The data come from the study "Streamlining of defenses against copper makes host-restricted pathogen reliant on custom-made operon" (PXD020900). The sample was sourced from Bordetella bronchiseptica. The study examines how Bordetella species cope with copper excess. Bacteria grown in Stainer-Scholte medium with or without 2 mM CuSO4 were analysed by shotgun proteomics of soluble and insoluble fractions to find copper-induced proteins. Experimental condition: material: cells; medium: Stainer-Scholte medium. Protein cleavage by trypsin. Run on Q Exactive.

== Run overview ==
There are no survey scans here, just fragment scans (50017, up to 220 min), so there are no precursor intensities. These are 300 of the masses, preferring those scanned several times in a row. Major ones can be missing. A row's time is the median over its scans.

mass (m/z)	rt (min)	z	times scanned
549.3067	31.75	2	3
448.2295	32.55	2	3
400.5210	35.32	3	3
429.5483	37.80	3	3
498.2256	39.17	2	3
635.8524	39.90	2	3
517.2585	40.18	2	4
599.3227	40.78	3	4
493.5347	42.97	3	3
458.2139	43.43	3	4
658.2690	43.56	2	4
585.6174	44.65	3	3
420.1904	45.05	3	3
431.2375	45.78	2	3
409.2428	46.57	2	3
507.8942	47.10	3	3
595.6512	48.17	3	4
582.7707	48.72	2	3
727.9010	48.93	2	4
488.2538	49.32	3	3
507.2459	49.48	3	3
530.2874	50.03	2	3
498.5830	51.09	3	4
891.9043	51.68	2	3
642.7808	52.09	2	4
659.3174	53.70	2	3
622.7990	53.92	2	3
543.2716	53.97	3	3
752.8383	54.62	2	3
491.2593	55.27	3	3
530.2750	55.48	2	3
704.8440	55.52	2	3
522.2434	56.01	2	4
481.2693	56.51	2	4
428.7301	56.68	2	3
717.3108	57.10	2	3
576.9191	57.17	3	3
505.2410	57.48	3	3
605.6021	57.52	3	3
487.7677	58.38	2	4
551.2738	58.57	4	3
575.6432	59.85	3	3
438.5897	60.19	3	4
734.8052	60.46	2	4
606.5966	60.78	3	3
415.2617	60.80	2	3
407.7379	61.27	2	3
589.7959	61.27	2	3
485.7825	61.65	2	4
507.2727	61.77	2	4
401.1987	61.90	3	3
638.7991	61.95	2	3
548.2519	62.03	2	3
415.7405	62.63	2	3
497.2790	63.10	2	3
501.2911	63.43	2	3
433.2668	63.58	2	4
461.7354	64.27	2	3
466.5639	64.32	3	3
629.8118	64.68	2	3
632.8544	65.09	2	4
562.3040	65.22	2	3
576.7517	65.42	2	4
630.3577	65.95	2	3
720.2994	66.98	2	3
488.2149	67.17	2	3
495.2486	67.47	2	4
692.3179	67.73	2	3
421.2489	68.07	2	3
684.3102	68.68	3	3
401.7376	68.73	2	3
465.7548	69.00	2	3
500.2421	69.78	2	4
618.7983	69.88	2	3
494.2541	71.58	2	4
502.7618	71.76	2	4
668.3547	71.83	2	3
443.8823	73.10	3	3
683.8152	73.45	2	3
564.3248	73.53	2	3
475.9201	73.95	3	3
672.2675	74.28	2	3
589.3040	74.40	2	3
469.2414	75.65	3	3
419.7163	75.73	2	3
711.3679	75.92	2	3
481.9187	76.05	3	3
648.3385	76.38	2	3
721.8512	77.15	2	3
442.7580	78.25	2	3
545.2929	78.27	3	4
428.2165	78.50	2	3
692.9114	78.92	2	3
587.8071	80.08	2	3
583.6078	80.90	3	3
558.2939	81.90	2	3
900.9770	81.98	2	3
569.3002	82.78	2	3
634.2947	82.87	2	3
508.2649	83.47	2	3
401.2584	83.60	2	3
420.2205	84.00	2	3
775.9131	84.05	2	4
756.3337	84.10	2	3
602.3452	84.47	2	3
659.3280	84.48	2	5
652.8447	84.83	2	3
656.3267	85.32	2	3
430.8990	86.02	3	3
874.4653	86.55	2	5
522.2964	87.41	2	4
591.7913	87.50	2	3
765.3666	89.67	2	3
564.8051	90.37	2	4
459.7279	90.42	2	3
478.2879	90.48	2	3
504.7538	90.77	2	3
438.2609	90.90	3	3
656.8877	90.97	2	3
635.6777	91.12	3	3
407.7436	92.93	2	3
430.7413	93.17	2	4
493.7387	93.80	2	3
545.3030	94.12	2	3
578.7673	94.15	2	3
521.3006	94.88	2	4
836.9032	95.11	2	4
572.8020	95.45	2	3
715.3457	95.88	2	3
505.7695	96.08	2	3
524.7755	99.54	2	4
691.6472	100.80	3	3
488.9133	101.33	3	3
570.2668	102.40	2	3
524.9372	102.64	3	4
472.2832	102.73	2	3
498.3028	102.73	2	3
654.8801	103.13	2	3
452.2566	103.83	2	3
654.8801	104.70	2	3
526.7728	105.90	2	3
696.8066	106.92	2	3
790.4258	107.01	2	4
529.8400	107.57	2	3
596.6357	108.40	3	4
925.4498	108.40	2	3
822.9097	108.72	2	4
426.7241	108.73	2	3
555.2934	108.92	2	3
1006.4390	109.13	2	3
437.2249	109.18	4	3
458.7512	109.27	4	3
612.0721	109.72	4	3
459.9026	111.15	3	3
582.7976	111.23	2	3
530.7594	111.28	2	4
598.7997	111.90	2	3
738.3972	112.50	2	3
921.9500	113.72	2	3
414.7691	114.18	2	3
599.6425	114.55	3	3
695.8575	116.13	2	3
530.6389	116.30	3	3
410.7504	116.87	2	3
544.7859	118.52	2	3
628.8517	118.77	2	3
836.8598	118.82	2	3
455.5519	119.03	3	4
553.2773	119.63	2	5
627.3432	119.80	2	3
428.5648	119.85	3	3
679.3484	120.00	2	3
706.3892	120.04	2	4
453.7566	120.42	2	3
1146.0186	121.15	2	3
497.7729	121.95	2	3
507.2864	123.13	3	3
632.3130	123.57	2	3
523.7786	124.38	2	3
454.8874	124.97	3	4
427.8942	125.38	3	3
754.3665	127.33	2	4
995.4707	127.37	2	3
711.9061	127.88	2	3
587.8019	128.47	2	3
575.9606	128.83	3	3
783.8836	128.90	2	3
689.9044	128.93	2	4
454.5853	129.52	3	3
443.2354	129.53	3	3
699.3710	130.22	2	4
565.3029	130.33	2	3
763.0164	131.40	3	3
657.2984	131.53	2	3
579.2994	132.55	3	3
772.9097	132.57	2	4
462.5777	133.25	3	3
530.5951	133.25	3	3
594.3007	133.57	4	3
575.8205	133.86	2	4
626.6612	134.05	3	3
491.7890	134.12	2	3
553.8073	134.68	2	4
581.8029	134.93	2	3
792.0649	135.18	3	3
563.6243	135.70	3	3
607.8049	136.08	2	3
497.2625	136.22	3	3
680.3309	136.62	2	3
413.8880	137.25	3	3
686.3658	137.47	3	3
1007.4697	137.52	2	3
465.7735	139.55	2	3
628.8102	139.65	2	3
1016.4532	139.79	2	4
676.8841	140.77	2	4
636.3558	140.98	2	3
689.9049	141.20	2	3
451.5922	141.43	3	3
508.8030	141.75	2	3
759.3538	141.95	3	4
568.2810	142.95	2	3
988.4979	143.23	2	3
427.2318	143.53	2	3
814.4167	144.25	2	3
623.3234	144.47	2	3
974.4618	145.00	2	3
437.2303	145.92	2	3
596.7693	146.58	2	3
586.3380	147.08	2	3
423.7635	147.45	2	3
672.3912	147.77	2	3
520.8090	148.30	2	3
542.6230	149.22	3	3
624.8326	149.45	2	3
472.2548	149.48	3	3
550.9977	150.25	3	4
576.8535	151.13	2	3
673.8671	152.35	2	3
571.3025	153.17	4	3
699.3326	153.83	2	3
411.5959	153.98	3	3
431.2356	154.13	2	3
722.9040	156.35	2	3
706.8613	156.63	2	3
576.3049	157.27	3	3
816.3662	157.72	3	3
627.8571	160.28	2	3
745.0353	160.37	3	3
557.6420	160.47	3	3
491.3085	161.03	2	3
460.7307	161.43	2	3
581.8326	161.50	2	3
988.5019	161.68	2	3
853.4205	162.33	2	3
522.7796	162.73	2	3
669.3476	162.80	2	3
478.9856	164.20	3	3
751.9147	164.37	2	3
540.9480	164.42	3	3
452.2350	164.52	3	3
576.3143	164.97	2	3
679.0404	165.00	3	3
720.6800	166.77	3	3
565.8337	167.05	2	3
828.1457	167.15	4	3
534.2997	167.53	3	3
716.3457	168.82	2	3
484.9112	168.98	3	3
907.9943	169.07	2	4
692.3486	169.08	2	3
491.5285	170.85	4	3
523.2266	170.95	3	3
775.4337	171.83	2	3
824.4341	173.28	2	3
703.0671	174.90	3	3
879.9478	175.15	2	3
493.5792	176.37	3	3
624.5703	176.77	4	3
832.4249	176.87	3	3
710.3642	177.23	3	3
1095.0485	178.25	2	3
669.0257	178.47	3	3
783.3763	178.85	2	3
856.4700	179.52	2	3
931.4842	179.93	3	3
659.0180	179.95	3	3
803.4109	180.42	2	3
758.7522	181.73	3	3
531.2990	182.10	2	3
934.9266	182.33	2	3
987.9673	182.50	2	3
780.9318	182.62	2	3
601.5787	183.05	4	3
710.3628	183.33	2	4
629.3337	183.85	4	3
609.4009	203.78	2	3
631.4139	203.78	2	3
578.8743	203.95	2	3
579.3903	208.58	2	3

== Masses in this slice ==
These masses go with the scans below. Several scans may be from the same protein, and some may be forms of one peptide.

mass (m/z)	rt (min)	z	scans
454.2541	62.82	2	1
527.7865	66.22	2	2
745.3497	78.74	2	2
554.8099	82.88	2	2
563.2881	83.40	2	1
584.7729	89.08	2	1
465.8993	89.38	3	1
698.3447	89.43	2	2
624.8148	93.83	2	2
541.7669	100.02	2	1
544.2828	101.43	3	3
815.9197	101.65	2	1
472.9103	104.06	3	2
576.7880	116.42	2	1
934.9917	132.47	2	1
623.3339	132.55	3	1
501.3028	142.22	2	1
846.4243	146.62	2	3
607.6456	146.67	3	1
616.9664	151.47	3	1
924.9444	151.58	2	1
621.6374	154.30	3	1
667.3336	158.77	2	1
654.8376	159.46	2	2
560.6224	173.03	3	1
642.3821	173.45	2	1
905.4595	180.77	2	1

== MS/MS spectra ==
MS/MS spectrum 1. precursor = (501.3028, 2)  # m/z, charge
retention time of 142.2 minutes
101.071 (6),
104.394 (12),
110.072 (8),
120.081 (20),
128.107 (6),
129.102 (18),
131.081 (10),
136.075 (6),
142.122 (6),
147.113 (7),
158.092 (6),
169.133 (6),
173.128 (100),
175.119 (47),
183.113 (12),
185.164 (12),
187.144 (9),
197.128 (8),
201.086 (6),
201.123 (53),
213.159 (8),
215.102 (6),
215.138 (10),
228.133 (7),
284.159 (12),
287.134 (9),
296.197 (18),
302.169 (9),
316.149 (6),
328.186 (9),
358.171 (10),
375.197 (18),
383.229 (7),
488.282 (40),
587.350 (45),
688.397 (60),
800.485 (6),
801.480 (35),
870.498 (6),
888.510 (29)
Peaks accounted for: 175.119 -> y1; 375.197 -> y3; 488.282 -> y4; 587.350 -> y5; 688.397 -> y6; 801.480 -> y7; 888.510 -> y8; 201.123 -> b2; 158.092 -> y1-NH3; 287.134 -> y2-NH3; 358.171 -> y3-NH3; 870.498 -> y8-H2O; 183.113 -> b2-H2O; 296.197 -> b3-H2O; 173.128 -> a2; 185.164 -> VI-CO internal; 187.144 -> LT-CO internal; 197.128 -> LT-H2O internal; 201.086 -> AE internal; 213.159 -> VI internal; 215.138 -> LT internal; 284.159 -> SLT-H2O internal; 302.169 -> SLT internal
Proposed sequence: LSLTVIAER (very high, 99%)

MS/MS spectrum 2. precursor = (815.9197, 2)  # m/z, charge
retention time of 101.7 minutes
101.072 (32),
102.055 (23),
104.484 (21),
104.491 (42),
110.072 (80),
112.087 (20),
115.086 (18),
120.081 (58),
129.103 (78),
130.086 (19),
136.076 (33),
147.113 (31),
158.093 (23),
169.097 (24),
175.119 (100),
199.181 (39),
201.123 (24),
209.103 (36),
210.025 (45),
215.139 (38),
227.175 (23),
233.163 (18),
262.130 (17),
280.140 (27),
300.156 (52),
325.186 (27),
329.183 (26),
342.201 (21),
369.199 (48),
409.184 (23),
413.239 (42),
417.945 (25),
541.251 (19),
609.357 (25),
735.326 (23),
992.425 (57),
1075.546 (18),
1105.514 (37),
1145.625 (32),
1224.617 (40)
Peaks accounted for: 175.119 -> y1; 369.199 -> y3; 541.251 -> y5; 735.326 -> y7; 992.425 -> y9; 1105.514 -> y10; 227.175 -> b2; 342.201 -> b3; 413.239 -> b4; 158.093 -> y1-NH3; 199.181 -> a2; 300.156 -> LDA internal; 101.072 -> Imm-Q; 102.055 -> Imm-E; 110.072 -> Imm-H; 112.087 -> Imm-R-NH3
Proposed sequence: ILDALIEQGHGDGHR (very high, 99%)

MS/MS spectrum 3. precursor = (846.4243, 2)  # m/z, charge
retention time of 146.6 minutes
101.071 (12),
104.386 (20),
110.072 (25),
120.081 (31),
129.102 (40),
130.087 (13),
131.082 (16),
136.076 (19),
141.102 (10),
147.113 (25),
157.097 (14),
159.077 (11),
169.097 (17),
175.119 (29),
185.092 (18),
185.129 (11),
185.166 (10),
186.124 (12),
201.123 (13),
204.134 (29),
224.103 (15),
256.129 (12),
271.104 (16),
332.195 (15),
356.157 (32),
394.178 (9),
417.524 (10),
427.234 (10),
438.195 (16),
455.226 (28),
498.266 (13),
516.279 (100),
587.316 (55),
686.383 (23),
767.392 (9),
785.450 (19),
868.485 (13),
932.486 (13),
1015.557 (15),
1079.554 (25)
Peaks accounted for: 147.113 -> y1; 204.134 -> y2; 332.195 -> y4; 516.279 -> y6; 587.316 -> y7; 686.383 -> y8; 785.450 -> y9; 932.486 -> y10; 1079.554 -> y11; 767.392 -> y16(2+); 159.077 -> b2; 256.129 -> b3; 129.102 -> y1-H2O; 130.087 -> y1-NH3; 186.124 -> y2-H2O; 498.266 -> y6-H2O; 868.485 -> y10-CH4SO; 1015.557 -> y11-CH4SO; 131.082 -> a2; 141.102 -> AP-CO internal; 157.097 -> PS-CO internal; 169.097 -> AP internal; 185.092 -> PS internal; 356.157 -> PSGN internal; 394.178 -> VFM[Oxidation] internal; 455.226 -> PSGNV internal; 120.081 -> Imm-F
Proposed sequence: SAPSGNVFM[Oxidation]VVAPSGAGK (very high, 99%)

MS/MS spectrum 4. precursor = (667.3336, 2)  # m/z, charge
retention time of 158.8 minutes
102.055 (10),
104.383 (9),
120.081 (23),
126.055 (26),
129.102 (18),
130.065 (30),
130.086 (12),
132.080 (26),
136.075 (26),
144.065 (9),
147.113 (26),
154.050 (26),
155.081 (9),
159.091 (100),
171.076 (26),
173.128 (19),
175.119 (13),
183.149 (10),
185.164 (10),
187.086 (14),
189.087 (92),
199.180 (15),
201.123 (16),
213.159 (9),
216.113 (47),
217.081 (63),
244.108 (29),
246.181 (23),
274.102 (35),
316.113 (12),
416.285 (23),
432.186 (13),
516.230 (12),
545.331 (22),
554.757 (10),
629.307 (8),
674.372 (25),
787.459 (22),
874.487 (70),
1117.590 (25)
Peaks accounted for: 147.113 -> y1; 246.181 -> y2; 416.285 -> y4; 545.331 -> y5; 674.372 -> y6; 787.459 -> y7; 874.487 -> y8; 1117.590 -> y10; 217.081 -> b2; 274.102 -> b3; 129.102 -> y1-H2O; 130.086 -> y1-NH3; 189.087 -> a2; 173.128 -> SL-CO internal; 185.164 -> IV-CO internal; 201.123 -> SL internal; 213.159 -> IV internal; 216.113 -> GW-CO internal; 244.108 -> GW internal; 316.113 -> EEG internal; 102.055 -> Imm-E; 159.091 -> Imm-W
Proposed sequence: SEGWSLEEGIVK (very high, 99%)

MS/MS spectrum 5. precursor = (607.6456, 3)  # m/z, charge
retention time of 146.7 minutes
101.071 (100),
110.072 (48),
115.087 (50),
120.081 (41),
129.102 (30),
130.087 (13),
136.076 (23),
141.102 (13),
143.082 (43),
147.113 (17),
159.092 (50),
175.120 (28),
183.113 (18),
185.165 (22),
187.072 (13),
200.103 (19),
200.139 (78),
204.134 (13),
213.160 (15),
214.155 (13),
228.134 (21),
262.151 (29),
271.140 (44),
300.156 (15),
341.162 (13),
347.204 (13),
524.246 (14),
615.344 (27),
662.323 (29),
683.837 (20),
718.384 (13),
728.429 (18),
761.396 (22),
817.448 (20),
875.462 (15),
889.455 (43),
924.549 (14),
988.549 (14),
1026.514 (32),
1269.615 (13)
Peaks accounted for: 175.120 -> y1; 347.204 -> y3; 662.323 -> y5; 761.396 -> y6; 889.455 -> y7; 1026.514 -> y8; 1269.615 -> y10; 683.837 -> y11(2+); 143.082 -> b2; 271.140 -> b3; 115.087 -> a2; 200.103 -> AQ internal; 341.162 -> PGW internal; 101.071 -> Imm-Q; 110.072 -> Imm-H; 159.092 -> Imm-W
Proposed sequence: AAQLAPGWHQVWETAR (very high, 99%)
Another precursor seems to contribute: NILM[Oxidation]IGPTGVGK, charge 2, m/z 608.34; its peaks: 147.113 -> y1; 204.134 -> y2; 228.134 -> b2; 615.344 -> y7; 728.429 -> y8; 875.462 -> y9; 988.549 -> y10

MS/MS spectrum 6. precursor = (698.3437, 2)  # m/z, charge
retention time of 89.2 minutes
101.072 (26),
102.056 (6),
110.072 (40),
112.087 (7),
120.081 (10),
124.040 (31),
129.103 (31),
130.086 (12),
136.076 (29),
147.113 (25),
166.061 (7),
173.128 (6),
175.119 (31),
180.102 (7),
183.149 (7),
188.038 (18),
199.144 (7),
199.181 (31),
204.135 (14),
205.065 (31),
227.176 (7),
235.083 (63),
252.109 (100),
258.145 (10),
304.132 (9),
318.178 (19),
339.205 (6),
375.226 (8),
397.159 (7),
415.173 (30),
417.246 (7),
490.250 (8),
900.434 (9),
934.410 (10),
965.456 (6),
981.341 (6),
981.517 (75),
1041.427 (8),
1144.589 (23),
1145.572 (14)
Peaks accounted for: 175.119 -> y1; 981.517 -> y8; 1144.589 -> y9; 252.109 -> b2; 415.173 -> b3; 235.083 -> b2-NH3; 397.159 -> b3-H2O; 339.205 -> PIQ internal; 101.072 -> Imm-Q; 110.072 -> Imm-H; 112.087 -> Imm-R-NH3; 136.076 -> Imm-Y
Proposed sequence: NHYPIQAYYAR (high, 90%)

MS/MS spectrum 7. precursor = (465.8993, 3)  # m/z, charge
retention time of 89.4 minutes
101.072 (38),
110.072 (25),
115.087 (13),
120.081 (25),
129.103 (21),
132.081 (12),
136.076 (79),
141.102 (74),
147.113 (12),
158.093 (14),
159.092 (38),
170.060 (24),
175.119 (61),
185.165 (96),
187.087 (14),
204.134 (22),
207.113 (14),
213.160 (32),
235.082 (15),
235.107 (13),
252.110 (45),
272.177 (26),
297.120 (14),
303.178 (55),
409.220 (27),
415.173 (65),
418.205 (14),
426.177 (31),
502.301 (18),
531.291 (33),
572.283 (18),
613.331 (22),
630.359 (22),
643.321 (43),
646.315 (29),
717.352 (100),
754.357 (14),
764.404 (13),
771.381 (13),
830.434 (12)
Same neutral mass as scan 6, in a different charge state and at about the same time. The peaks in common include that scan's b2, b3 and y1.
Peaks accounted for: 175.119 -> y1; 409.220 -> y3; 572.283 -> y4; 643.321 -> y5; 771.381 -> y6; 252.110 -> b2; 415.173 -> b3; 158.093 -> y1-NH3; 754.357 -> y6-NH3; 235.082 -> b2-NH3; 101.072 -> Imm-Q; 110.072 -> Imm-H; 136.076 -> Imm-Y
Proposed sequence: NHYPIQAYYAR (very high, 99%)
Another precursor seems to contribute: VLADLDAGR, charge 2, m/z 465.26; its peaks: 213.160 -> b2; 303.178 -> y3; 418.205 -> y4; 531.291 -> y5; 646.315 -> y6; 717.352 -> y7; 830.434 -> y8

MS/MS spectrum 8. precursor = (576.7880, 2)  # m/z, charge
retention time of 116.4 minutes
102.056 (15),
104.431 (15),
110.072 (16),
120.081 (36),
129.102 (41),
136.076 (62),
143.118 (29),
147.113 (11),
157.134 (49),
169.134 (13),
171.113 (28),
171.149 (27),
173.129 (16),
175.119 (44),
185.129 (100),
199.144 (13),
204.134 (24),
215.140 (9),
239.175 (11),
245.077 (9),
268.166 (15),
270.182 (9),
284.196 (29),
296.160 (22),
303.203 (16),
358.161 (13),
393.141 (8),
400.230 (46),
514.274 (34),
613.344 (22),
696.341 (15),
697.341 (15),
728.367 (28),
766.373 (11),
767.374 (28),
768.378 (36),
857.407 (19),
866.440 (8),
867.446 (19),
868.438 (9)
Peaks accounted for: 175.119 -> y1; 400.230 -> y3; 514.274 -> y4; 613.344 -> y5; 728.367 -> y6; 857.407 -> y7; 296.160 -> b3; 268.166 -> a3; 358.161 -> IED internal; 102.056 -> Imm-E
Proposed sequence: [Gln->pyro-Glu]-QAIEDVNPQR (very high, 99%)

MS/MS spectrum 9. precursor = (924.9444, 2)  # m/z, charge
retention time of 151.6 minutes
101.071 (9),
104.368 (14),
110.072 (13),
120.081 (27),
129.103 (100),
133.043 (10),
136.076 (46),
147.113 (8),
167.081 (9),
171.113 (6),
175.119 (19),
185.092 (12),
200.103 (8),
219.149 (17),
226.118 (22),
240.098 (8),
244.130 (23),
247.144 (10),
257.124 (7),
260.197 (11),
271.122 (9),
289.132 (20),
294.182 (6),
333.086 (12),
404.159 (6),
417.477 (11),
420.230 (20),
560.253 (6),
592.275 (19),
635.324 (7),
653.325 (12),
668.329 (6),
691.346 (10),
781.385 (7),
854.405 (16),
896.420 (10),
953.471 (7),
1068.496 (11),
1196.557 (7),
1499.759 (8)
Peaks accounted for: 260.197 -> y2; 420.230 -> y3; 592.275 -> y5; 691.346 -> y6; 854.405 -> y7; 953.471 -> y8; 1068.496 -> y9; 1196.557 -> y10; 247.144 -> b2; 653.325 -> b5; 781.385 -> b6; 896.420 -> b7; 635.324 -> b5-H2O; 219.149 -> a2; 244.130 -> DK internal; 289.132 -> C[Carbamidomethyl]K internal; 333.086 -> GDC[Carbamidomethyl] internal; 404.159 -> DC[Carbamidomethyl]K internal; 101.071 -> Imm-Q; 120.081 -> Imm-F; 133.043 -> Imm-C(cam); 136.076 -> Imm-Y
Proposed sequence: VFDKYQDVYVGDC[Carbamidomethyl]KL (very high, 99%)

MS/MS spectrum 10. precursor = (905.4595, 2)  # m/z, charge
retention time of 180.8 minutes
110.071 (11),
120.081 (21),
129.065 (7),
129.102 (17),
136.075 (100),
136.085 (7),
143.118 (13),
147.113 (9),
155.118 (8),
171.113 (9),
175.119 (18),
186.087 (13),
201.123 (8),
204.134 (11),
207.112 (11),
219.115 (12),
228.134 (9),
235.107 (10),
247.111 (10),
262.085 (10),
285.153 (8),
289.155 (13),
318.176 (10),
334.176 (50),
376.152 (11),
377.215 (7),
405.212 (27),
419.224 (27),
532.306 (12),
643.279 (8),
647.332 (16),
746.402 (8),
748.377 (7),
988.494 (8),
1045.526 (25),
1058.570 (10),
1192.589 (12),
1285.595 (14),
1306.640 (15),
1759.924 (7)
Peaks accounted for: 147.113 -> y1; 204.134 -> y2; 318.176 -> y3; 419.224 -> y4; 532.306 -> y5; 647.332 -> y6; 746.402 -> y7; 988.494 -> y10; 1045.526 -> y11; 1192.589 -> y12; 1306.640 -> y13; 171.113 -> b2; 334.176 -> b3; 405.212 -> b4; 129.102 -> y1-H2O; 143.118 -> a2; 377.215 -> a4; 186.087 -> GQ internal; 207.112 -> YA-CO internal; 228.134 -> QV internal; 235.107 -> YA internal; 285.153 -> AVN internal; 120.081 -> Imm-F; 136.075 -> Imm-Y
Proposed sequence: GLYAVNFGGGQVDITNGK (very high, 99%)

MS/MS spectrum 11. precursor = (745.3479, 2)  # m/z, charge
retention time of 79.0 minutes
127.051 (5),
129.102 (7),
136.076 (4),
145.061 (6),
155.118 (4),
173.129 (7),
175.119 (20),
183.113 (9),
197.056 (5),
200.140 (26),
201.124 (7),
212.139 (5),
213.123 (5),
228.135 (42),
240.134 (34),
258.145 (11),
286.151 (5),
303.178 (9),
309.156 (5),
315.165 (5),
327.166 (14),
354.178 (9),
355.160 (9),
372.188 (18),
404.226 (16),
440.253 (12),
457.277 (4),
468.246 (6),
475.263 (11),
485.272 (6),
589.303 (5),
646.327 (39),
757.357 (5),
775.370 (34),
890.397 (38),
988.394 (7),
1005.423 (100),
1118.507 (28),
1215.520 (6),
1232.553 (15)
Peaks accounted for: 175.119 -> y1; 303.178 -> y2; 404.226 -> y3; 475.263 -> y4; 589.303 -> y5; 646.327 -> y6; 775.370 -> y7; 890.397 -> y8; 1005.423 -> y9; 1118.507 -> y10; 1232.553 -> y11; 145.061 -> b2; 258.145 -> b3; 372.188 -> b4; 485.272 -> b5; 286.151 -> y2-NH3; 757.357 -> y7-H2O; 988.394 -> y9-NH3; 1215.520 -> y11-NH3; 127.051 -> b2-H2O; 240.134 -> b3-H2O; 354.178 -> b4-H2O; 355.160 -> b4-NH3; 468.246 -> b5-NH3; 457.277 -> a5; 173.129 -> SL-CO internal; 183.113 -> SL-H2O internal; 200.140 -> LN-CO internal; 201.124 -> SL internal; 228.135 -> LN internal; 315.165 -> SLN internal
Proposed sequence: GSLNIDDEGNATQR (very high, 99%)

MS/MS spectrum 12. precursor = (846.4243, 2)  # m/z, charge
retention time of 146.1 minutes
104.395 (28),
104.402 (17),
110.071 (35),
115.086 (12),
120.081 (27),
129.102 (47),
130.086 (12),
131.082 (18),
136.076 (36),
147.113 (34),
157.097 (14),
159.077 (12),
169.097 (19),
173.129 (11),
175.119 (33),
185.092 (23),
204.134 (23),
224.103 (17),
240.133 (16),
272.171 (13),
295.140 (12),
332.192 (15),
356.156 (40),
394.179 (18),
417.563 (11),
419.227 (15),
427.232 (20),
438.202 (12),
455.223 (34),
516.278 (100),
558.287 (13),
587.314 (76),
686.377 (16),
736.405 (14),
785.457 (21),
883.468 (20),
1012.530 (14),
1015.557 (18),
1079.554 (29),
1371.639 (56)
Same precursor as scan 3. Recurring here: scan 3's y1, y2, y4, y6, y7, y8, y9 and y11.
Peaks accounted for: 147.113 -> y1; 204.134 -> y2; 332.192 -> y4; 419.227 -> y5; 516.278 -> y6; 587.314 -> y7; 686.377 -> y8; 785.457 -> y9; 1079.554 -> y11; 159.077 -> b2; 129.102 -> y1-H2O; 130.086 -> y1-NH3; 1015.557 -> y11-CH4SO; 131.082 -> a2; 356.156 -> PSGN internal; 394.179 -> VFM[Oxidation] internal; 455.223 -> PSGNV internal; 120.081 -> Imm-F
Proposed sequence: SAPSGNVFM[Oxidation]VVAPSGAGK (very high, 99%)

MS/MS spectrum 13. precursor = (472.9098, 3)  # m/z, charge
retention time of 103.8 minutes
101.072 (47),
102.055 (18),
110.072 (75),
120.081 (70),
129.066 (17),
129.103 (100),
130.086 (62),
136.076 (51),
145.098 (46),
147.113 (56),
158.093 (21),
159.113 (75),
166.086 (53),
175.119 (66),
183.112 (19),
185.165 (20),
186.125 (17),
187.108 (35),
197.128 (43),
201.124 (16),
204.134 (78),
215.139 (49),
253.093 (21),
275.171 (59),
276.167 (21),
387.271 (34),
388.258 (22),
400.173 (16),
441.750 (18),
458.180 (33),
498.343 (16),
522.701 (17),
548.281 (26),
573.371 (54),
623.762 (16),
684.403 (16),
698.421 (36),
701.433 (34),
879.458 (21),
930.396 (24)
Peaks accounted for: 147.113 -> y1; 204.134 -> y2; 275.171 -> y3; 388.258 -> y4; 879.458 -> y9; 187.108 -> b2; 129.103 -> y1-H2O; 130.086 -> y1-NH3; 186.125 -> y2-H2O; 159.113 -> a2; 110.072 -> Imm-H; 120.081 -> Imm-F
Proposed sequence: VSVDHGTAFDIAGK (high, 90%)

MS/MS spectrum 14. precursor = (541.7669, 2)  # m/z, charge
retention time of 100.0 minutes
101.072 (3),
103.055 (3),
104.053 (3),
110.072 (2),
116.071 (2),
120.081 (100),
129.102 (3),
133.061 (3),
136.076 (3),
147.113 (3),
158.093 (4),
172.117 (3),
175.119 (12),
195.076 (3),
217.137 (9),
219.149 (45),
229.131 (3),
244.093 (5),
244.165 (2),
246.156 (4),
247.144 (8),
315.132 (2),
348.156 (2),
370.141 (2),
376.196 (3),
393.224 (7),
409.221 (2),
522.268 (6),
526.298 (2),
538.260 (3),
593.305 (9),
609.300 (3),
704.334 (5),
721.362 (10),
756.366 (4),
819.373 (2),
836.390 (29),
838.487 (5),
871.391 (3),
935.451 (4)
Peaks accounted for: 175.119 -> y1; 246.156 -> y2; 393.224 -> y3; 522.268 -> y4; 593.305 -> y5; 721.362 -> y6; 836.390 -> y7; 935.451 -> y8; 247.144 -> b2; 158.093 -> y1-NH3; 376.196 -> y3-NH3; 704.334 -> y6-NH3; 229.131 -> b2-H2O; 819.373 -> b7-H2O; 219.149 -> a2; 244.093 -> DQ internal; 315.132 -> DQA internal; 348.156 -> AEF internal; 101.072 -> Imm-Q; 120.081 -> Imm-F
Proposed sequence: FVDQAEFAR (very high, 99%)

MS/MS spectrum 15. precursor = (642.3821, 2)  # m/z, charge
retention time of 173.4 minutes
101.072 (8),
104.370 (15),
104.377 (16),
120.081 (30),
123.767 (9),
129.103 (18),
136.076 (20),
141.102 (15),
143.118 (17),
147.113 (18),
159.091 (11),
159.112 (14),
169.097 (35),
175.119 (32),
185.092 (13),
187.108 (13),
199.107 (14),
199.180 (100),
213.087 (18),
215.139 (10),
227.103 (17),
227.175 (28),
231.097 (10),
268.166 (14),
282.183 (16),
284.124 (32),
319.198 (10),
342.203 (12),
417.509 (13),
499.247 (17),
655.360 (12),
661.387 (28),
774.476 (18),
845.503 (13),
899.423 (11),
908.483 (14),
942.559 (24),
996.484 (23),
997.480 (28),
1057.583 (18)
Peaks accounted for: 147.113 -> y1; 319.198 -> y3; 661.387 -> y7; 774.476 -> y8; 845.503 -> y9; 942.559 -> y10; 1057.583 -> y11; 227.175 -> b2; 342.203 -> b3; 129.103 -> y1-H2O; 199.180 -> a2; 282.183 -> PAI internal; 284.124 -> DPA internal
Proposed sequence: LIDPAISALATAK (very high, 99%)

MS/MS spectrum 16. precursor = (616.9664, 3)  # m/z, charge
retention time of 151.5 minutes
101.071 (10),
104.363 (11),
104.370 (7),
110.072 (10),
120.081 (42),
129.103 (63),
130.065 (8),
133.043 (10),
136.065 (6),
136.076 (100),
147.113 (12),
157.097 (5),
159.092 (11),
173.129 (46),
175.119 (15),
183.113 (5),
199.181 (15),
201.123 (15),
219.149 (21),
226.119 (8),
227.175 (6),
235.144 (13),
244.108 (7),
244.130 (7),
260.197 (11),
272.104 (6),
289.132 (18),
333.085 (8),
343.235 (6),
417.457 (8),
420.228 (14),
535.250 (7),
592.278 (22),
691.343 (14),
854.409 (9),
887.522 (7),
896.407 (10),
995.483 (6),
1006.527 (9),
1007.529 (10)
The same neutral mass as scan 9, at another charge and at about the same time. Shared peaks include that scan's b7, y2, y3, y5, y6 and y7.
Peaks accounted for: 260.197 -> y2; 420.228 -> y3; 535.250 -> y4; 592.278 -> y5; 691.343 -> y6; 854.409 -> y7; 896.407 -> b7; 995.483 -> b8; 219.149 -> a2; 129.103 -> VG-CO internal; 157.097 -> VG internal; 244.130 -> DK internal; 289.132 -> C[Carbamidomethyl]K internal; 333.085 -> GDC[Carbamidomethyl] internal; 101.071 -> Imm-Q; 120.081 -> Imm-F; 133.043 -> Imm-C(cam); 136.076 -> Imm-Y
Proposed sequence: VFDKYQDVYVGDC[Carbamidomethyl]KL (very high, 99%)

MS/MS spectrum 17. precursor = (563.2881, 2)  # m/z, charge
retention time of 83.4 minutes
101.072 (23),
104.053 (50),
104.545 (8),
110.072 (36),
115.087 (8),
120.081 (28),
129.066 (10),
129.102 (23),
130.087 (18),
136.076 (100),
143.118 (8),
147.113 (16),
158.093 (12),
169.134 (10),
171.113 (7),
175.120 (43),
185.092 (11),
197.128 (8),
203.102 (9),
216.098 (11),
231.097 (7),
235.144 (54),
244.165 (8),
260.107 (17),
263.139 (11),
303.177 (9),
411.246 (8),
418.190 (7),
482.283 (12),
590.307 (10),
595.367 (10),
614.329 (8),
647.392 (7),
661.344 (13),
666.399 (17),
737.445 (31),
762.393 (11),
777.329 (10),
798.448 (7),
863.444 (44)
Peaks accounted for: 175.120 -> y1; 590.307 -> y5; 661.344 -> y6; 762.393 -> y7; 863.444 -> y8; 263.139 -> b2; 158.093 -> y1-NH3; 235.144 -> a2; 185.092 -> TT-H2O internal; 203.102 -> TT internal; 136.076 -> Imm-Y
Proposed sequence: YVTTAC[Carbamidomethyl]ALAR (very high, 99%)
Another precursor seems to contribute: GAMQAALAHVR, charge 2, m/z 562.80; its peaks: 129.066 -> b2; 260.107 -> b3; 411.246 -> y3; 482.283 -> y4; 595.367 -> y5; 666.399 -> y6; 737.445 -> y7

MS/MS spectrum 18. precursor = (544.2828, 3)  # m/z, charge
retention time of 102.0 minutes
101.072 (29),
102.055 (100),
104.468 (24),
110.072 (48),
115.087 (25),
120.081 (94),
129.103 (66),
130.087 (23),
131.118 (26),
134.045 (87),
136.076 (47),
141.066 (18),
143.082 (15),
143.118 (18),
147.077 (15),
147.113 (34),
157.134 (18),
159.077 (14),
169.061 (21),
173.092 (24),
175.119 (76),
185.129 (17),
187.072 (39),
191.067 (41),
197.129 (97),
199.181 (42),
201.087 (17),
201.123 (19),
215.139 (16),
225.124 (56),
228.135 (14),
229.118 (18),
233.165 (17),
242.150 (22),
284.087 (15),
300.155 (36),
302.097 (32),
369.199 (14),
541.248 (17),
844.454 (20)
The same neutral mass as scan 2, in a different charge state and at about the same time. The peaks in common include that scan's y1, y3 and y5.
Peaks accounted for: 175.119 -> y1; 369.199 -> y3; 541.248 -> y5; 199.181 -> a2; 101.072 -> Imm-Q; 102.055 -> Imm-E; 110.072 -> Imm-H
Proposed sequence: ILDALIEQGHGDGHR (low, 60%)

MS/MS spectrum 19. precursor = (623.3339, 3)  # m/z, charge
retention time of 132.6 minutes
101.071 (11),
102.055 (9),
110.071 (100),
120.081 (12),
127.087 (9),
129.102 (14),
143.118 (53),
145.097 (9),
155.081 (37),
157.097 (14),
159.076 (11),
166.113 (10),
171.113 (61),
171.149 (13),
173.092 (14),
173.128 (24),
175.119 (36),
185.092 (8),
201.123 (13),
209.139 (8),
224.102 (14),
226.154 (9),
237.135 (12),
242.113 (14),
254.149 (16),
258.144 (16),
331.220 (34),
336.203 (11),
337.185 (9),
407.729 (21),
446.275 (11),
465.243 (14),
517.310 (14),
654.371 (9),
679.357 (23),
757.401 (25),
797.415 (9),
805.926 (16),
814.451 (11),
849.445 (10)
Peaks accounted for: 175.119 -> y1; 331.220 -> y2; 166.113 -> y2(2+); 814.451 -> y7; 407.729 -> y7(2+); 465.243 -> y8(2+); 679.357 -> y12(2+); 757.401 -> y14(2+); 805.926 -> y15(2+); 849.445 -> y16(2+); 171.113 -> b2; 258.144 -> b3; 337.185 -> b4-H2O; 143.118 -> a2; 127.087 -> PG-CO internal; 129.102 -> GV-CO internal; 155.081 -> PG internal; 157.097 -> GV internal; 159.076 -> AS internal; 173.128 -> VT-CO internal; 185.092 -> SP internal; 201.123 -> VT internal; 224.102 -> SPG-H2O internal; 242.113 -> SPG internal; 254.149 -> PGV internal
Proposed sequence: VASPGVTVIDDGTLPDRR (high, 90%)
Another precursor seems to contribute: VVHVFTHDSIGLGEDGPTHQSIEHAASLR, charge 5, m/z 622.71; its peaks: 336.203 -> b3; 446.275 -> y4; 517.310 -> y5; 654.371 -> y6

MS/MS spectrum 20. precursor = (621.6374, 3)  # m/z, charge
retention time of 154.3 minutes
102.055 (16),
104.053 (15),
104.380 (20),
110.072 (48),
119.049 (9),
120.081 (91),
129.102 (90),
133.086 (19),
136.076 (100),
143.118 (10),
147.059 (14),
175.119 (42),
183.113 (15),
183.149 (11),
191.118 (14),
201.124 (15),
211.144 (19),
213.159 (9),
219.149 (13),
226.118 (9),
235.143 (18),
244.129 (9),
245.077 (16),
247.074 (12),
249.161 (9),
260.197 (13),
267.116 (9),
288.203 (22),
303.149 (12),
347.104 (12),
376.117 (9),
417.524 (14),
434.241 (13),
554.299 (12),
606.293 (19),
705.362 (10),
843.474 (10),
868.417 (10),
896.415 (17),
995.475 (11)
Peaks accounted for: 260.197 -> y2; 434.241 -> y3; 606.293 -> y5; 705.362 -> y6; 868.417 -> y7; 896.415 -> b7; 995.475 -> b8; 219.149 -> a2; 347.104 -> GDC[Propionamide] internal; 120.081 -> Imm-F; 136.076 -> Imm-Y
Proposed sequence: VFDKYQDVYVGDC[Propionamide]KL (low, 40%)

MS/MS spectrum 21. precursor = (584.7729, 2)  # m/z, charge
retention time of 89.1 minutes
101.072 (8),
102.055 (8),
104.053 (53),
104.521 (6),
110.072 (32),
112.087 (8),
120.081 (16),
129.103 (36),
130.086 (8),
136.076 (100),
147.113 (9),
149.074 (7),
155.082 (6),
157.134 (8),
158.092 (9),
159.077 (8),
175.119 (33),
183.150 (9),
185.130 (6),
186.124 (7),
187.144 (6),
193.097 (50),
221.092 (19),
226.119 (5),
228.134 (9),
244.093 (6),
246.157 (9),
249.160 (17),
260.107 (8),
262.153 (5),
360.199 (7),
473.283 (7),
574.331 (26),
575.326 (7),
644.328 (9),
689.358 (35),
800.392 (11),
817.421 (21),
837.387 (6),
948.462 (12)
Peaks accounted for: 175.119 -> y1; 246.157 -> y2; 360.199 -> y3; 473.283 -> y4; 574.331 -> y5; 689.358 -> y6; 817.421 -> y7; 948.462 -> y8; 221.092 -> b2; 158.092 -> y1-NH3; 800.392 -> y7-NH3; 193.097 -> a2; 228.134 -> LN internal; 244.093 -> QD internal; 260.107 -> MQ internal; 101.072 -> Imm-Q; 104.053 -> Imm-M; 112.087 -> Imm-R-NH3; 136.076 -> Imm-Y
Proposed sequence: GYMQDTLNAR (very high, 99%)

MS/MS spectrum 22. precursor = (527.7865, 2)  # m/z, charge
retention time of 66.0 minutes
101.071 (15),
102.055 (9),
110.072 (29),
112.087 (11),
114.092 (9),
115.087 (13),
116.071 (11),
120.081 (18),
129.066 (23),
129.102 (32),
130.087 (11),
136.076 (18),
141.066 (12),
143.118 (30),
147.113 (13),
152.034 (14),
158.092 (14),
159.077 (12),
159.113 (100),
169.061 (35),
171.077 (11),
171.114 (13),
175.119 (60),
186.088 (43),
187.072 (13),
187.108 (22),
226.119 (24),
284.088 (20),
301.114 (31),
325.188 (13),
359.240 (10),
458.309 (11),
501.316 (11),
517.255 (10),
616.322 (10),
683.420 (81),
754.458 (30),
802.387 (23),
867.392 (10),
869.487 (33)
Peaks accounted for: 175.119 -> y1; 359.240 -> y3; 458.309 -> y4; 683.420 -> y6; 754.458 -> y7; 869.487 -> y8; 186.088 -> b2; 301.114 -> b3; 169.061 -> b2-NH3; 284.088 -> b3-NH3; 158.092 -> a2; 159.077 -> DA-CO internal; 187.072 -> DA internal; 226.119 -> PQ internal; 325.188 -> PQV internal; 101.071 -> Imm-Q; 112.087 -> Imm-R-NH3
Proposed sequence: GQDAPQVIAR (very high, 99%)

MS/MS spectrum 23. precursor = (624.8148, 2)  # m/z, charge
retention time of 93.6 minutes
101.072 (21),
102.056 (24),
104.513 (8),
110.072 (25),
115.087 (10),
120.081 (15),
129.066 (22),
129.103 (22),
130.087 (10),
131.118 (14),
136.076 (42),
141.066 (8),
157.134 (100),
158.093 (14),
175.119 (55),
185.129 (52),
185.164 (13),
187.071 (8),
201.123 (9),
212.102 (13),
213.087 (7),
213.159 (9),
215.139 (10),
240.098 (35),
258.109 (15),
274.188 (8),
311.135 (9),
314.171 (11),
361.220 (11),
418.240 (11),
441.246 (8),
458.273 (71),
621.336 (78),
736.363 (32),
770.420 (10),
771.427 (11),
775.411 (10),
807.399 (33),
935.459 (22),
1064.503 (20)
Peaks accounted for: 175.119 -> y1; 274.188 -> y2; 361.220 -> y3; 458.273 -> y4; 621.336 -> y5; 736.363 -> y6; 807.399 -> y7; 935.459 -> y8; 1064.503 -> y9; 185.129 -> b2; 314.171 -> b3; 158.093 -> y1-NH3; 441.246 -> y4-NH3; 157.134 -> a2; 187.071 -> AD internal; 240.098 -> EQ-H2O internal; 258.109 -> EQ internal; 101.072 -> Imm-Q; 102.056 -> Imm-E; 136.076 -> Imm-Y
Proposed sequence: ALEQADYPSVR (very high, 99%)

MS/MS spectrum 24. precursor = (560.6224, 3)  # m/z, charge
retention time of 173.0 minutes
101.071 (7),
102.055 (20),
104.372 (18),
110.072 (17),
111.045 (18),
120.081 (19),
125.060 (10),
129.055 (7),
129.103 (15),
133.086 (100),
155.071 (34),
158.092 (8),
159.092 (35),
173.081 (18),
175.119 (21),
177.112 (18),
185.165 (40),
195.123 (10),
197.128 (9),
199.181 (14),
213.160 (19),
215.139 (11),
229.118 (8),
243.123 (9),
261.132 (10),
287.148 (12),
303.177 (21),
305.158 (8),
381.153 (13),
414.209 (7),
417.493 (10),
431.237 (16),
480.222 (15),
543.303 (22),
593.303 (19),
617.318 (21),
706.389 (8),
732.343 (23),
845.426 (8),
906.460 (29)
Peaks accounted for: 175.119 -> y1; 303.177 -> y3; 431.237 -> y4; 617.318 -> y5; 732.343 -> y6; 845.426 -> y7; 381.153 -> b4; 480.222 -> b5; 593.303 -> b6; 706.389 -> b7; 158.092 -> y1-NH3; 414.209 -> y4-NH3; 101.071 -> a2; 102.055 -> Imm-E; 110.072 -> Imm-H; 159.092 -> Imm-W
Proposed sequence: AGHDVLLEIDWQGAR (very high, 99%)

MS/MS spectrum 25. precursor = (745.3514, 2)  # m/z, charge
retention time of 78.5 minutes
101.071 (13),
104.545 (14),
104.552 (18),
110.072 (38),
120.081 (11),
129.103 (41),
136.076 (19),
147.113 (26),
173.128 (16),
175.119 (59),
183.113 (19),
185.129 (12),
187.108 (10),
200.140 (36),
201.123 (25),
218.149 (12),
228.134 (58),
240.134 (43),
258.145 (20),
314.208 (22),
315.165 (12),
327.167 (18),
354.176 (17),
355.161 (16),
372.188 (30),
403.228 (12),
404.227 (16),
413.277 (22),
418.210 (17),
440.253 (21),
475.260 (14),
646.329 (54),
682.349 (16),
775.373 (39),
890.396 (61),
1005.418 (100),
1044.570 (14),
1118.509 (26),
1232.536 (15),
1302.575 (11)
The same precursor as scan 11. Recurring here: that scan's y3, y4, y6, y7, y8, y9, y10 and y11.
Peaks accounted for: 175.119 -> y1; 404.227 -> y3; 475.260 -> y4; 646.329 -> y6; 775.373 -> y7; 890.396 -> y8; 1005.418 -> y9; 1118.509 -> y10; 1232.536 -> y11; 258.145 -> b3; 372.188 -> b4; 240.134 -> b3-H2O; 354.176 -> b4-H2O; 355.161 -> b4-NH3; 173.128 -> SL-CO internal; 183.113 -> SL-H2O internal; 200.140 -> LN-CO internal; 201.123 -> SL internal; 228.134 -> LN internal; 315.165 -> SLN internal; 101.071 -> Imm-Q
Proposed sequence: GSLNIDDEGNATQR (very high, 99%)

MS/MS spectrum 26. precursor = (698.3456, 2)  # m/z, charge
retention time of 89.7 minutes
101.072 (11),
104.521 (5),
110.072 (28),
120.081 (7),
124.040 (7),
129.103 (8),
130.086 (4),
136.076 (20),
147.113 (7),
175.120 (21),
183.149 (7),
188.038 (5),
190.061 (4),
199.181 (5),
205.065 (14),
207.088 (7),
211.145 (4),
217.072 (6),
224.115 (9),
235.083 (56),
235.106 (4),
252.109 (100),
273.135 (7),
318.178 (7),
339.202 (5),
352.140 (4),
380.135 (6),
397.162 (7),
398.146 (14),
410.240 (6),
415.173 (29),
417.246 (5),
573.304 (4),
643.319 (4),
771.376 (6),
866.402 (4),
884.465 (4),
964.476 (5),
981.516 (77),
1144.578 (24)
Same neutral mass as scan 7, at another charge and at about the same time. Recurring here: scan 7's b2, b3, y1, y5 and y6.
Peaks accounted for: 175.120 -> y1; 643.319 -> y5; 771.376 -> y6; 884.465 -> y7; 981.516 -> y8; 1144.578 -> y9; 252.109 -> b2; 415.173 -> b3; 235.083 -> b2-NH3; 397.162 -> b3-H2O; 398.146 -> b3-NH3; 224.115 -> a2; 183.149 -> PI-CO internal; 211.145 -> PI internal; 235.106 -> AY internal; 339.202 -> PIQ internal; 410.240 -> PIQA internal; 573.304 -> PIQAY internal; 101.072 -> Imm-Q; 110.072 -> Imm-H; 136.076 -> Imm-Y
Proposed sequence: NHYPIQAYYAR (very high, 99%)

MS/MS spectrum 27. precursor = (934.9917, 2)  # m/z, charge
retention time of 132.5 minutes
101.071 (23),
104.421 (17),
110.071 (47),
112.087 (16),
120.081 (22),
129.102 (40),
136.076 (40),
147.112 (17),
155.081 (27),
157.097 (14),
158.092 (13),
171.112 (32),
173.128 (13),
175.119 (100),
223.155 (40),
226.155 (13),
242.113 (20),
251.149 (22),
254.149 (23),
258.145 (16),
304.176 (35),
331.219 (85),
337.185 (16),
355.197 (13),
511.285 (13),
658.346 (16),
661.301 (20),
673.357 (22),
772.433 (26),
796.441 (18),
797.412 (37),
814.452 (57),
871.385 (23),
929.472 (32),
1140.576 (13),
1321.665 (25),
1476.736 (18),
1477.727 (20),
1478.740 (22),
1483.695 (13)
Peaks accounted for: 175.119 -> y1; 331.219 -> y2; 814.452 -> y7; 929.472 -> y8; 171.112 -> b2; 258.145 -> b3; 355.197 -> b4; 511.285 -> b6; 158.092 -> y1-NH3; 796.441 -> y7-H2O; 337.185 -> b4-H2O; 129.102 -> GV-CO internal; 155.081 -> PG internal; 157.097 -> GV internal; 242.113 -> SPG internal; 254.149 -> PGV internal; 112.087 -> Imm-R-NH3
Proposed sequence: VASPGVTVIDDGTLPDRR picked at isotope +1 (high, 90%)

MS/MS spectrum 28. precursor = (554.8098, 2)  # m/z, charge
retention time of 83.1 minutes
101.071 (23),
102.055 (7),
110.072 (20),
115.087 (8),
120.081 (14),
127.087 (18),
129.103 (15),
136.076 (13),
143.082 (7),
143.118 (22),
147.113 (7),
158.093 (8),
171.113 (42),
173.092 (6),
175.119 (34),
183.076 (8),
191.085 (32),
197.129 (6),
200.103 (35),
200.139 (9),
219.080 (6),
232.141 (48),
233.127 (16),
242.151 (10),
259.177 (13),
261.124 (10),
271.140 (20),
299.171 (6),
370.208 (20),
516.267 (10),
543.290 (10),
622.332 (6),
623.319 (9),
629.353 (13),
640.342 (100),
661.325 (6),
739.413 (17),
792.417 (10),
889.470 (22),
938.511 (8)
Peaks accounted for: 175.119 -> y1; 232.141 -> y2; 543.290 -> y5; 640.342 -> y6; 739.413 -> y7; 938.511 -> y9; 171.113 -> b2; 242.151 -> b3; 370.208 -> b4; 158.093 -> y1-NH3; 622.332 -> y6-H2O; 623.319 -> y6-NH3; 143.118 -> a2; 115.087 -> AA-CO internal; 143.082 -> AA internal; 197.129 -> VP internal; 200.103 -> AQ internal; 271.140 -> AAQ internal; 299.171 -> AQV internal; 101.071 -> Imm-Q
Proposed sequence: VAAQVPPVDGR (very high, 99%)

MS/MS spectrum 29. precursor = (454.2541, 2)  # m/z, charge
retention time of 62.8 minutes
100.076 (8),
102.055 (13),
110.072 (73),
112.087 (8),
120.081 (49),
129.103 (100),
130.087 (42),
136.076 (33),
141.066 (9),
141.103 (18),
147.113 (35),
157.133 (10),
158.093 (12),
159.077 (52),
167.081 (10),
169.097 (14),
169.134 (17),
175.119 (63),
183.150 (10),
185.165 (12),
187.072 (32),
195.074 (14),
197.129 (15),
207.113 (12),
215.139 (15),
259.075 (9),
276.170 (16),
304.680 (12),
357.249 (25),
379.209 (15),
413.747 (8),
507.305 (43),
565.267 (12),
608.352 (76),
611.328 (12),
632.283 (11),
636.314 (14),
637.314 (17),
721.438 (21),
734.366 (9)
Peaks accounted for: 175.119 -> y1; 507.305 -> y4; 608.352 -> y5; 304.680 -> y5(2+); 721.438 -> y6; 187.072 -> b2; 158.093 -> y1-NH3; 159.077 -> a2; 112.087 -> Imm-R-NH3; 120.081 -> Imm-F
Proposed sequence: DALTGFKR (very high, 99%)

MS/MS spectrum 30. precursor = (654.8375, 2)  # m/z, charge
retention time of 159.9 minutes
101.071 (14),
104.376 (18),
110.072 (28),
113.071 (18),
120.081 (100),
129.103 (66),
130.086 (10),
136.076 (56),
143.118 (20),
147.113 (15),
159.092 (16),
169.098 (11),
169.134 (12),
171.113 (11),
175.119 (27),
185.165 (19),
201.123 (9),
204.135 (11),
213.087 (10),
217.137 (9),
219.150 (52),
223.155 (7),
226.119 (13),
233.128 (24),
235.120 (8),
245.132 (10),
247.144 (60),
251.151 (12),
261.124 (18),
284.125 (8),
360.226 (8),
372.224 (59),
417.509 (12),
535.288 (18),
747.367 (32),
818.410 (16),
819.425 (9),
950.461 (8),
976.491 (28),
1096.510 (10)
Peaks accounted for: 147.113 -> y1; 204.135 -> y2; 372.224 -> y4; 535.288 -> y5; 747.367 -> y7; 818.410 -> y8; 247.144 -> b2; 360.226 -> b3; 129.103 -> y1-H2O; 130.086 -> y1-NH3; 219.150 -> a2; 169.098 -> AP internal; 213.087 -> PD internal; 217.137 -> IM-CO internal; 226.119 -> PAG internal; 233.128 -> YP-CO internal; 245.132 -> IM internal; 261.124 -> YP internal; 284.125 -> APD internal; 120.081 -> Imm-F; 136.076 -> Imm-Y
Proposed sequence: VFIMAPDYPAGK (very high, 99%)

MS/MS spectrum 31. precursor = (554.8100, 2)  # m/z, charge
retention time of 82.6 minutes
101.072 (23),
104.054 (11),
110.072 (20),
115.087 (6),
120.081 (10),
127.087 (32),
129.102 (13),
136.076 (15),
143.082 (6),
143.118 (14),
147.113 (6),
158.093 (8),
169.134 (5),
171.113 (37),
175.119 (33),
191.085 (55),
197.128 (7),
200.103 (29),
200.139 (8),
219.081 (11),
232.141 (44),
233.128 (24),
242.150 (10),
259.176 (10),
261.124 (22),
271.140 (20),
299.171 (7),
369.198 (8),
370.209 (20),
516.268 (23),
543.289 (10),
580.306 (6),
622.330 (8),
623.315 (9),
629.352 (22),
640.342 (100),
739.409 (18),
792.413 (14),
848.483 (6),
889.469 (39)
Same precursor as scan 28. Recurring here: that scan's b2, b3, b4, y1, y2, y5, y6 and y7.
Peaks accounted for: 175.119 -> y1; 232.141 -> y2; 543.289 -> y5; 640.342 -> y6; 739.409 -> y7; 171.113 -> b2; 242.150 -> b3; 370.209 -> b4; 158.093 -> y1-NH3; 622.330 -> y6-H2O; 623.315 -> y6-NH3; 143.118 -> a2; 115.087 -> AA-CO internal; 143.082 -> AA internal; 169.134 -> VP-CO internal; 197.128 -> VP internal; 200.103 -> AQ internal; 271.140 -> AAQ internal; 299.171 -> AQV internal; 101.072 -> Imm-Q
Proposed sequence: VAAQVPPVDGR (very high, 99%)
Another precursor seems to contribute: M[Oxidation]APYIFGHR, charge 2, m/z 554.27; its peaks: 219.081 -> b2; 369.198 -> y3; 516.268 -> y4; 629.352 -> y5; 792.413 -> y6; 889.469 -> y7

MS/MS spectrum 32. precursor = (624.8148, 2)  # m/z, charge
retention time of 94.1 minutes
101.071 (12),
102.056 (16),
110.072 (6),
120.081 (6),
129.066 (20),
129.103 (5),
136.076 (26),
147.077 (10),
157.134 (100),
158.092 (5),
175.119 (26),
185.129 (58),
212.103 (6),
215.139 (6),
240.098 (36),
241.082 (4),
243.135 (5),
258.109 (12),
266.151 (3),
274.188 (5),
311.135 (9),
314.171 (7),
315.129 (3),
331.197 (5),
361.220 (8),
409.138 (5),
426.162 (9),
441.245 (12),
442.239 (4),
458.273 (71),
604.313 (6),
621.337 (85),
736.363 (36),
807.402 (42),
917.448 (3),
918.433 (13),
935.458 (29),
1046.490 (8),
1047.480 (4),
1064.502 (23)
The same precursor as scan 23. The peaks in common include that scan's y2, y3, y4, y5, y6, y7, y8 and y9.
Peaks accounted for: 175.119 -> y1; 274.188 -> y2; 361.220 -> y3; 458.273 -> y4; 621.337 -> y5; 736.363 -> y6; 807.402 -> y7; 935.458 -> y8; 1064.502 -> y9; 185.129 -> b2; 314.171 -> b3; 158.092 -> y1-NH3; 441.245 -> y4-NH3; 604.313 -> y5-NH3; 917.448 -> y8-H2O; 918.433 -> y8-NH3; 1046.490 -> y9-H2O; 1047.480 -> y9-NH3; 157.134 -> a2; 215.139 -> LE-CO internal; 240.098 -> EQ-H2O internal; 243.135 -> LE internal; 258.109 -> EQ internal; 315.129 -> QAD internal; 101.071 -> Imm-Q; 102.056 -> Imm-E; 136.076 -> Imm-Y
Proposed sequence: ALEQADYPSVR (very high, 99%)

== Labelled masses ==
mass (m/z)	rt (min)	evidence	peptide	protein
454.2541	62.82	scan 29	DALTGFKR	Receptor family ligand-binding protein (A0ABR4RI99)
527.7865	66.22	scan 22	GQDAPQVIAR	gmk
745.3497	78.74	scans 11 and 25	GSLNIDDEGNATQR	TldD/PmbA family protein (A0ABR4REA1)
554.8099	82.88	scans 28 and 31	VAAQVPPVDGR	TldD/PmbA family protein (A0ABR4REA1)
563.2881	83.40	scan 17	YVTTAC[Carbamidomethyl]ALAR	pdxA2
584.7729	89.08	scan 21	GYMQDTLNAR	TldD/PmbA family protein (A0ABR4REA1)
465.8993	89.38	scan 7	NHYPIQAYYAR	Receptor family ligand-binding protein (A0ABR4RI99)
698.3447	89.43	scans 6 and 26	NHYPIQAYYAR	Receptor family ligand-binding protein (A0ABR4RI99)
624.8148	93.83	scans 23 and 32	ALEQADYPSVR	Receptor family ligand-binding protein (A0ABR4RI99)
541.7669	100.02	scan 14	FVDQAEFAR	gmk
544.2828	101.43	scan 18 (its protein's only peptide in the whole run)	ILDALIEQGHGDGHR (uncertain)	FR47-like protein (A0ABR4RCE4), if the peptide is right (rests on one peptide)
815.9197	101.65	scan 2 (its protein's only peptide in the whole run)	ILDALIEQGHGDGHR	FR47-like protein (A0ABR4RCE4) (rests on one peptide)
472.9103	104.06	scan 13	VSVDHGTAFDIAGK	pdxA2
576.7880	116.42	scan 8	[Gln->pyro-Glu]-QAIEDVNPQR	pdxA2
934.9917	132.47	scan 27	VASPGVTVIDDGTLPDRR picked at isotope +1	TldD/PmbA family protein (A0ABR4REA1)
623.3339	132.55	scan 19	VASPGVTVIDDGTLPDRR	TldD/PmbA family protein (A0ABR4REA1)
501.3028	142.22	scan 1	LSLTVIAER	TldD/PmbA family protein (A0ABR4REA1)
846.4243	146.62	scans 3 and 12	SAPSGNVFM[Oxidation]VVAPSGAGK	gmk
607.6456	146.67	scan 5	AAQLAPGWHQVWETAR	pdxA2
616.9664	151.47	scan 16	VFDKYQDVYVGDC[Carbamidomethyl]KL	Receptor family ligand-binding protein (A0ABR4RI99)
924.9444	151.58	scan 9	VFDKYQDVYVGDC[Carbamidomethyl]KL	Receptor family ligand-binding protein (A0ABR4RI99)
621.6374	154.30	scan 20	VFDKYQDVYVGDC[Propionamide]KL (only a guess)	Receptor family ligand-binding protein (A0ABR4RI99), if the peptide is right
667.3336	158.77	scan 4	SEGWSLEEGIVK	TldD/PmbA family protein (A0ABR4REA1)
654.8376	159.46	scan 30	VFIMAPDYPAGK	Receptor family ligand-binding protein (A0ABR4RI99)
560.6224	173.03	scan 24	AGHDVLLEIDWQGAR	gmk
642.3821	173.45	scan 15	LIDPAISALATAK	TldD/PmbA family protein (A0ABR4REA1)
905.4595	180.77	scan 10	GLYAVNFGGGQVDITNGK	TldD/PmbA family protein (A0ABR4REA1)

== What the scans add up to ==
- Scans 1, 4, 10, 11, 15, 19, 21, 25, 27, 28 and 31: 8 peptides of TldD/PmbA family protein (L490_1726, A0ABR4REA1). These scans cover residues 3-15, 53-64, 117-127, 195-203, 294-325, 336-345 and 390-407 of its 486 residues.
- Scans 3, 12, 14, 22 and 24: 4 peptides of Guanylate kinase (gmk, Q7WI80). These scans cover residues 7-24, 61-69, 100-114 and 144-153 of its 215 residues.
- Scans 5, 8, 13 and 17: 4 peptides of D-threonate 4-phosphate dehydrogenase (pdxA2, A0A0H3LQK8). These scans cover residues 111-120, 182-191, 303-316 and 331-346 of its 351 residues.
- Scans 6, 7, 9, 16, 23, 26, 29, 30 and 32: 5 peptides of Receptor family ligand-binding protein (L490_4244, A0ABR4RI99). These scans cover residues 160-179, 327-337, 345-355 and 373-387 of its 387 residues. Scan 20 may belong here too.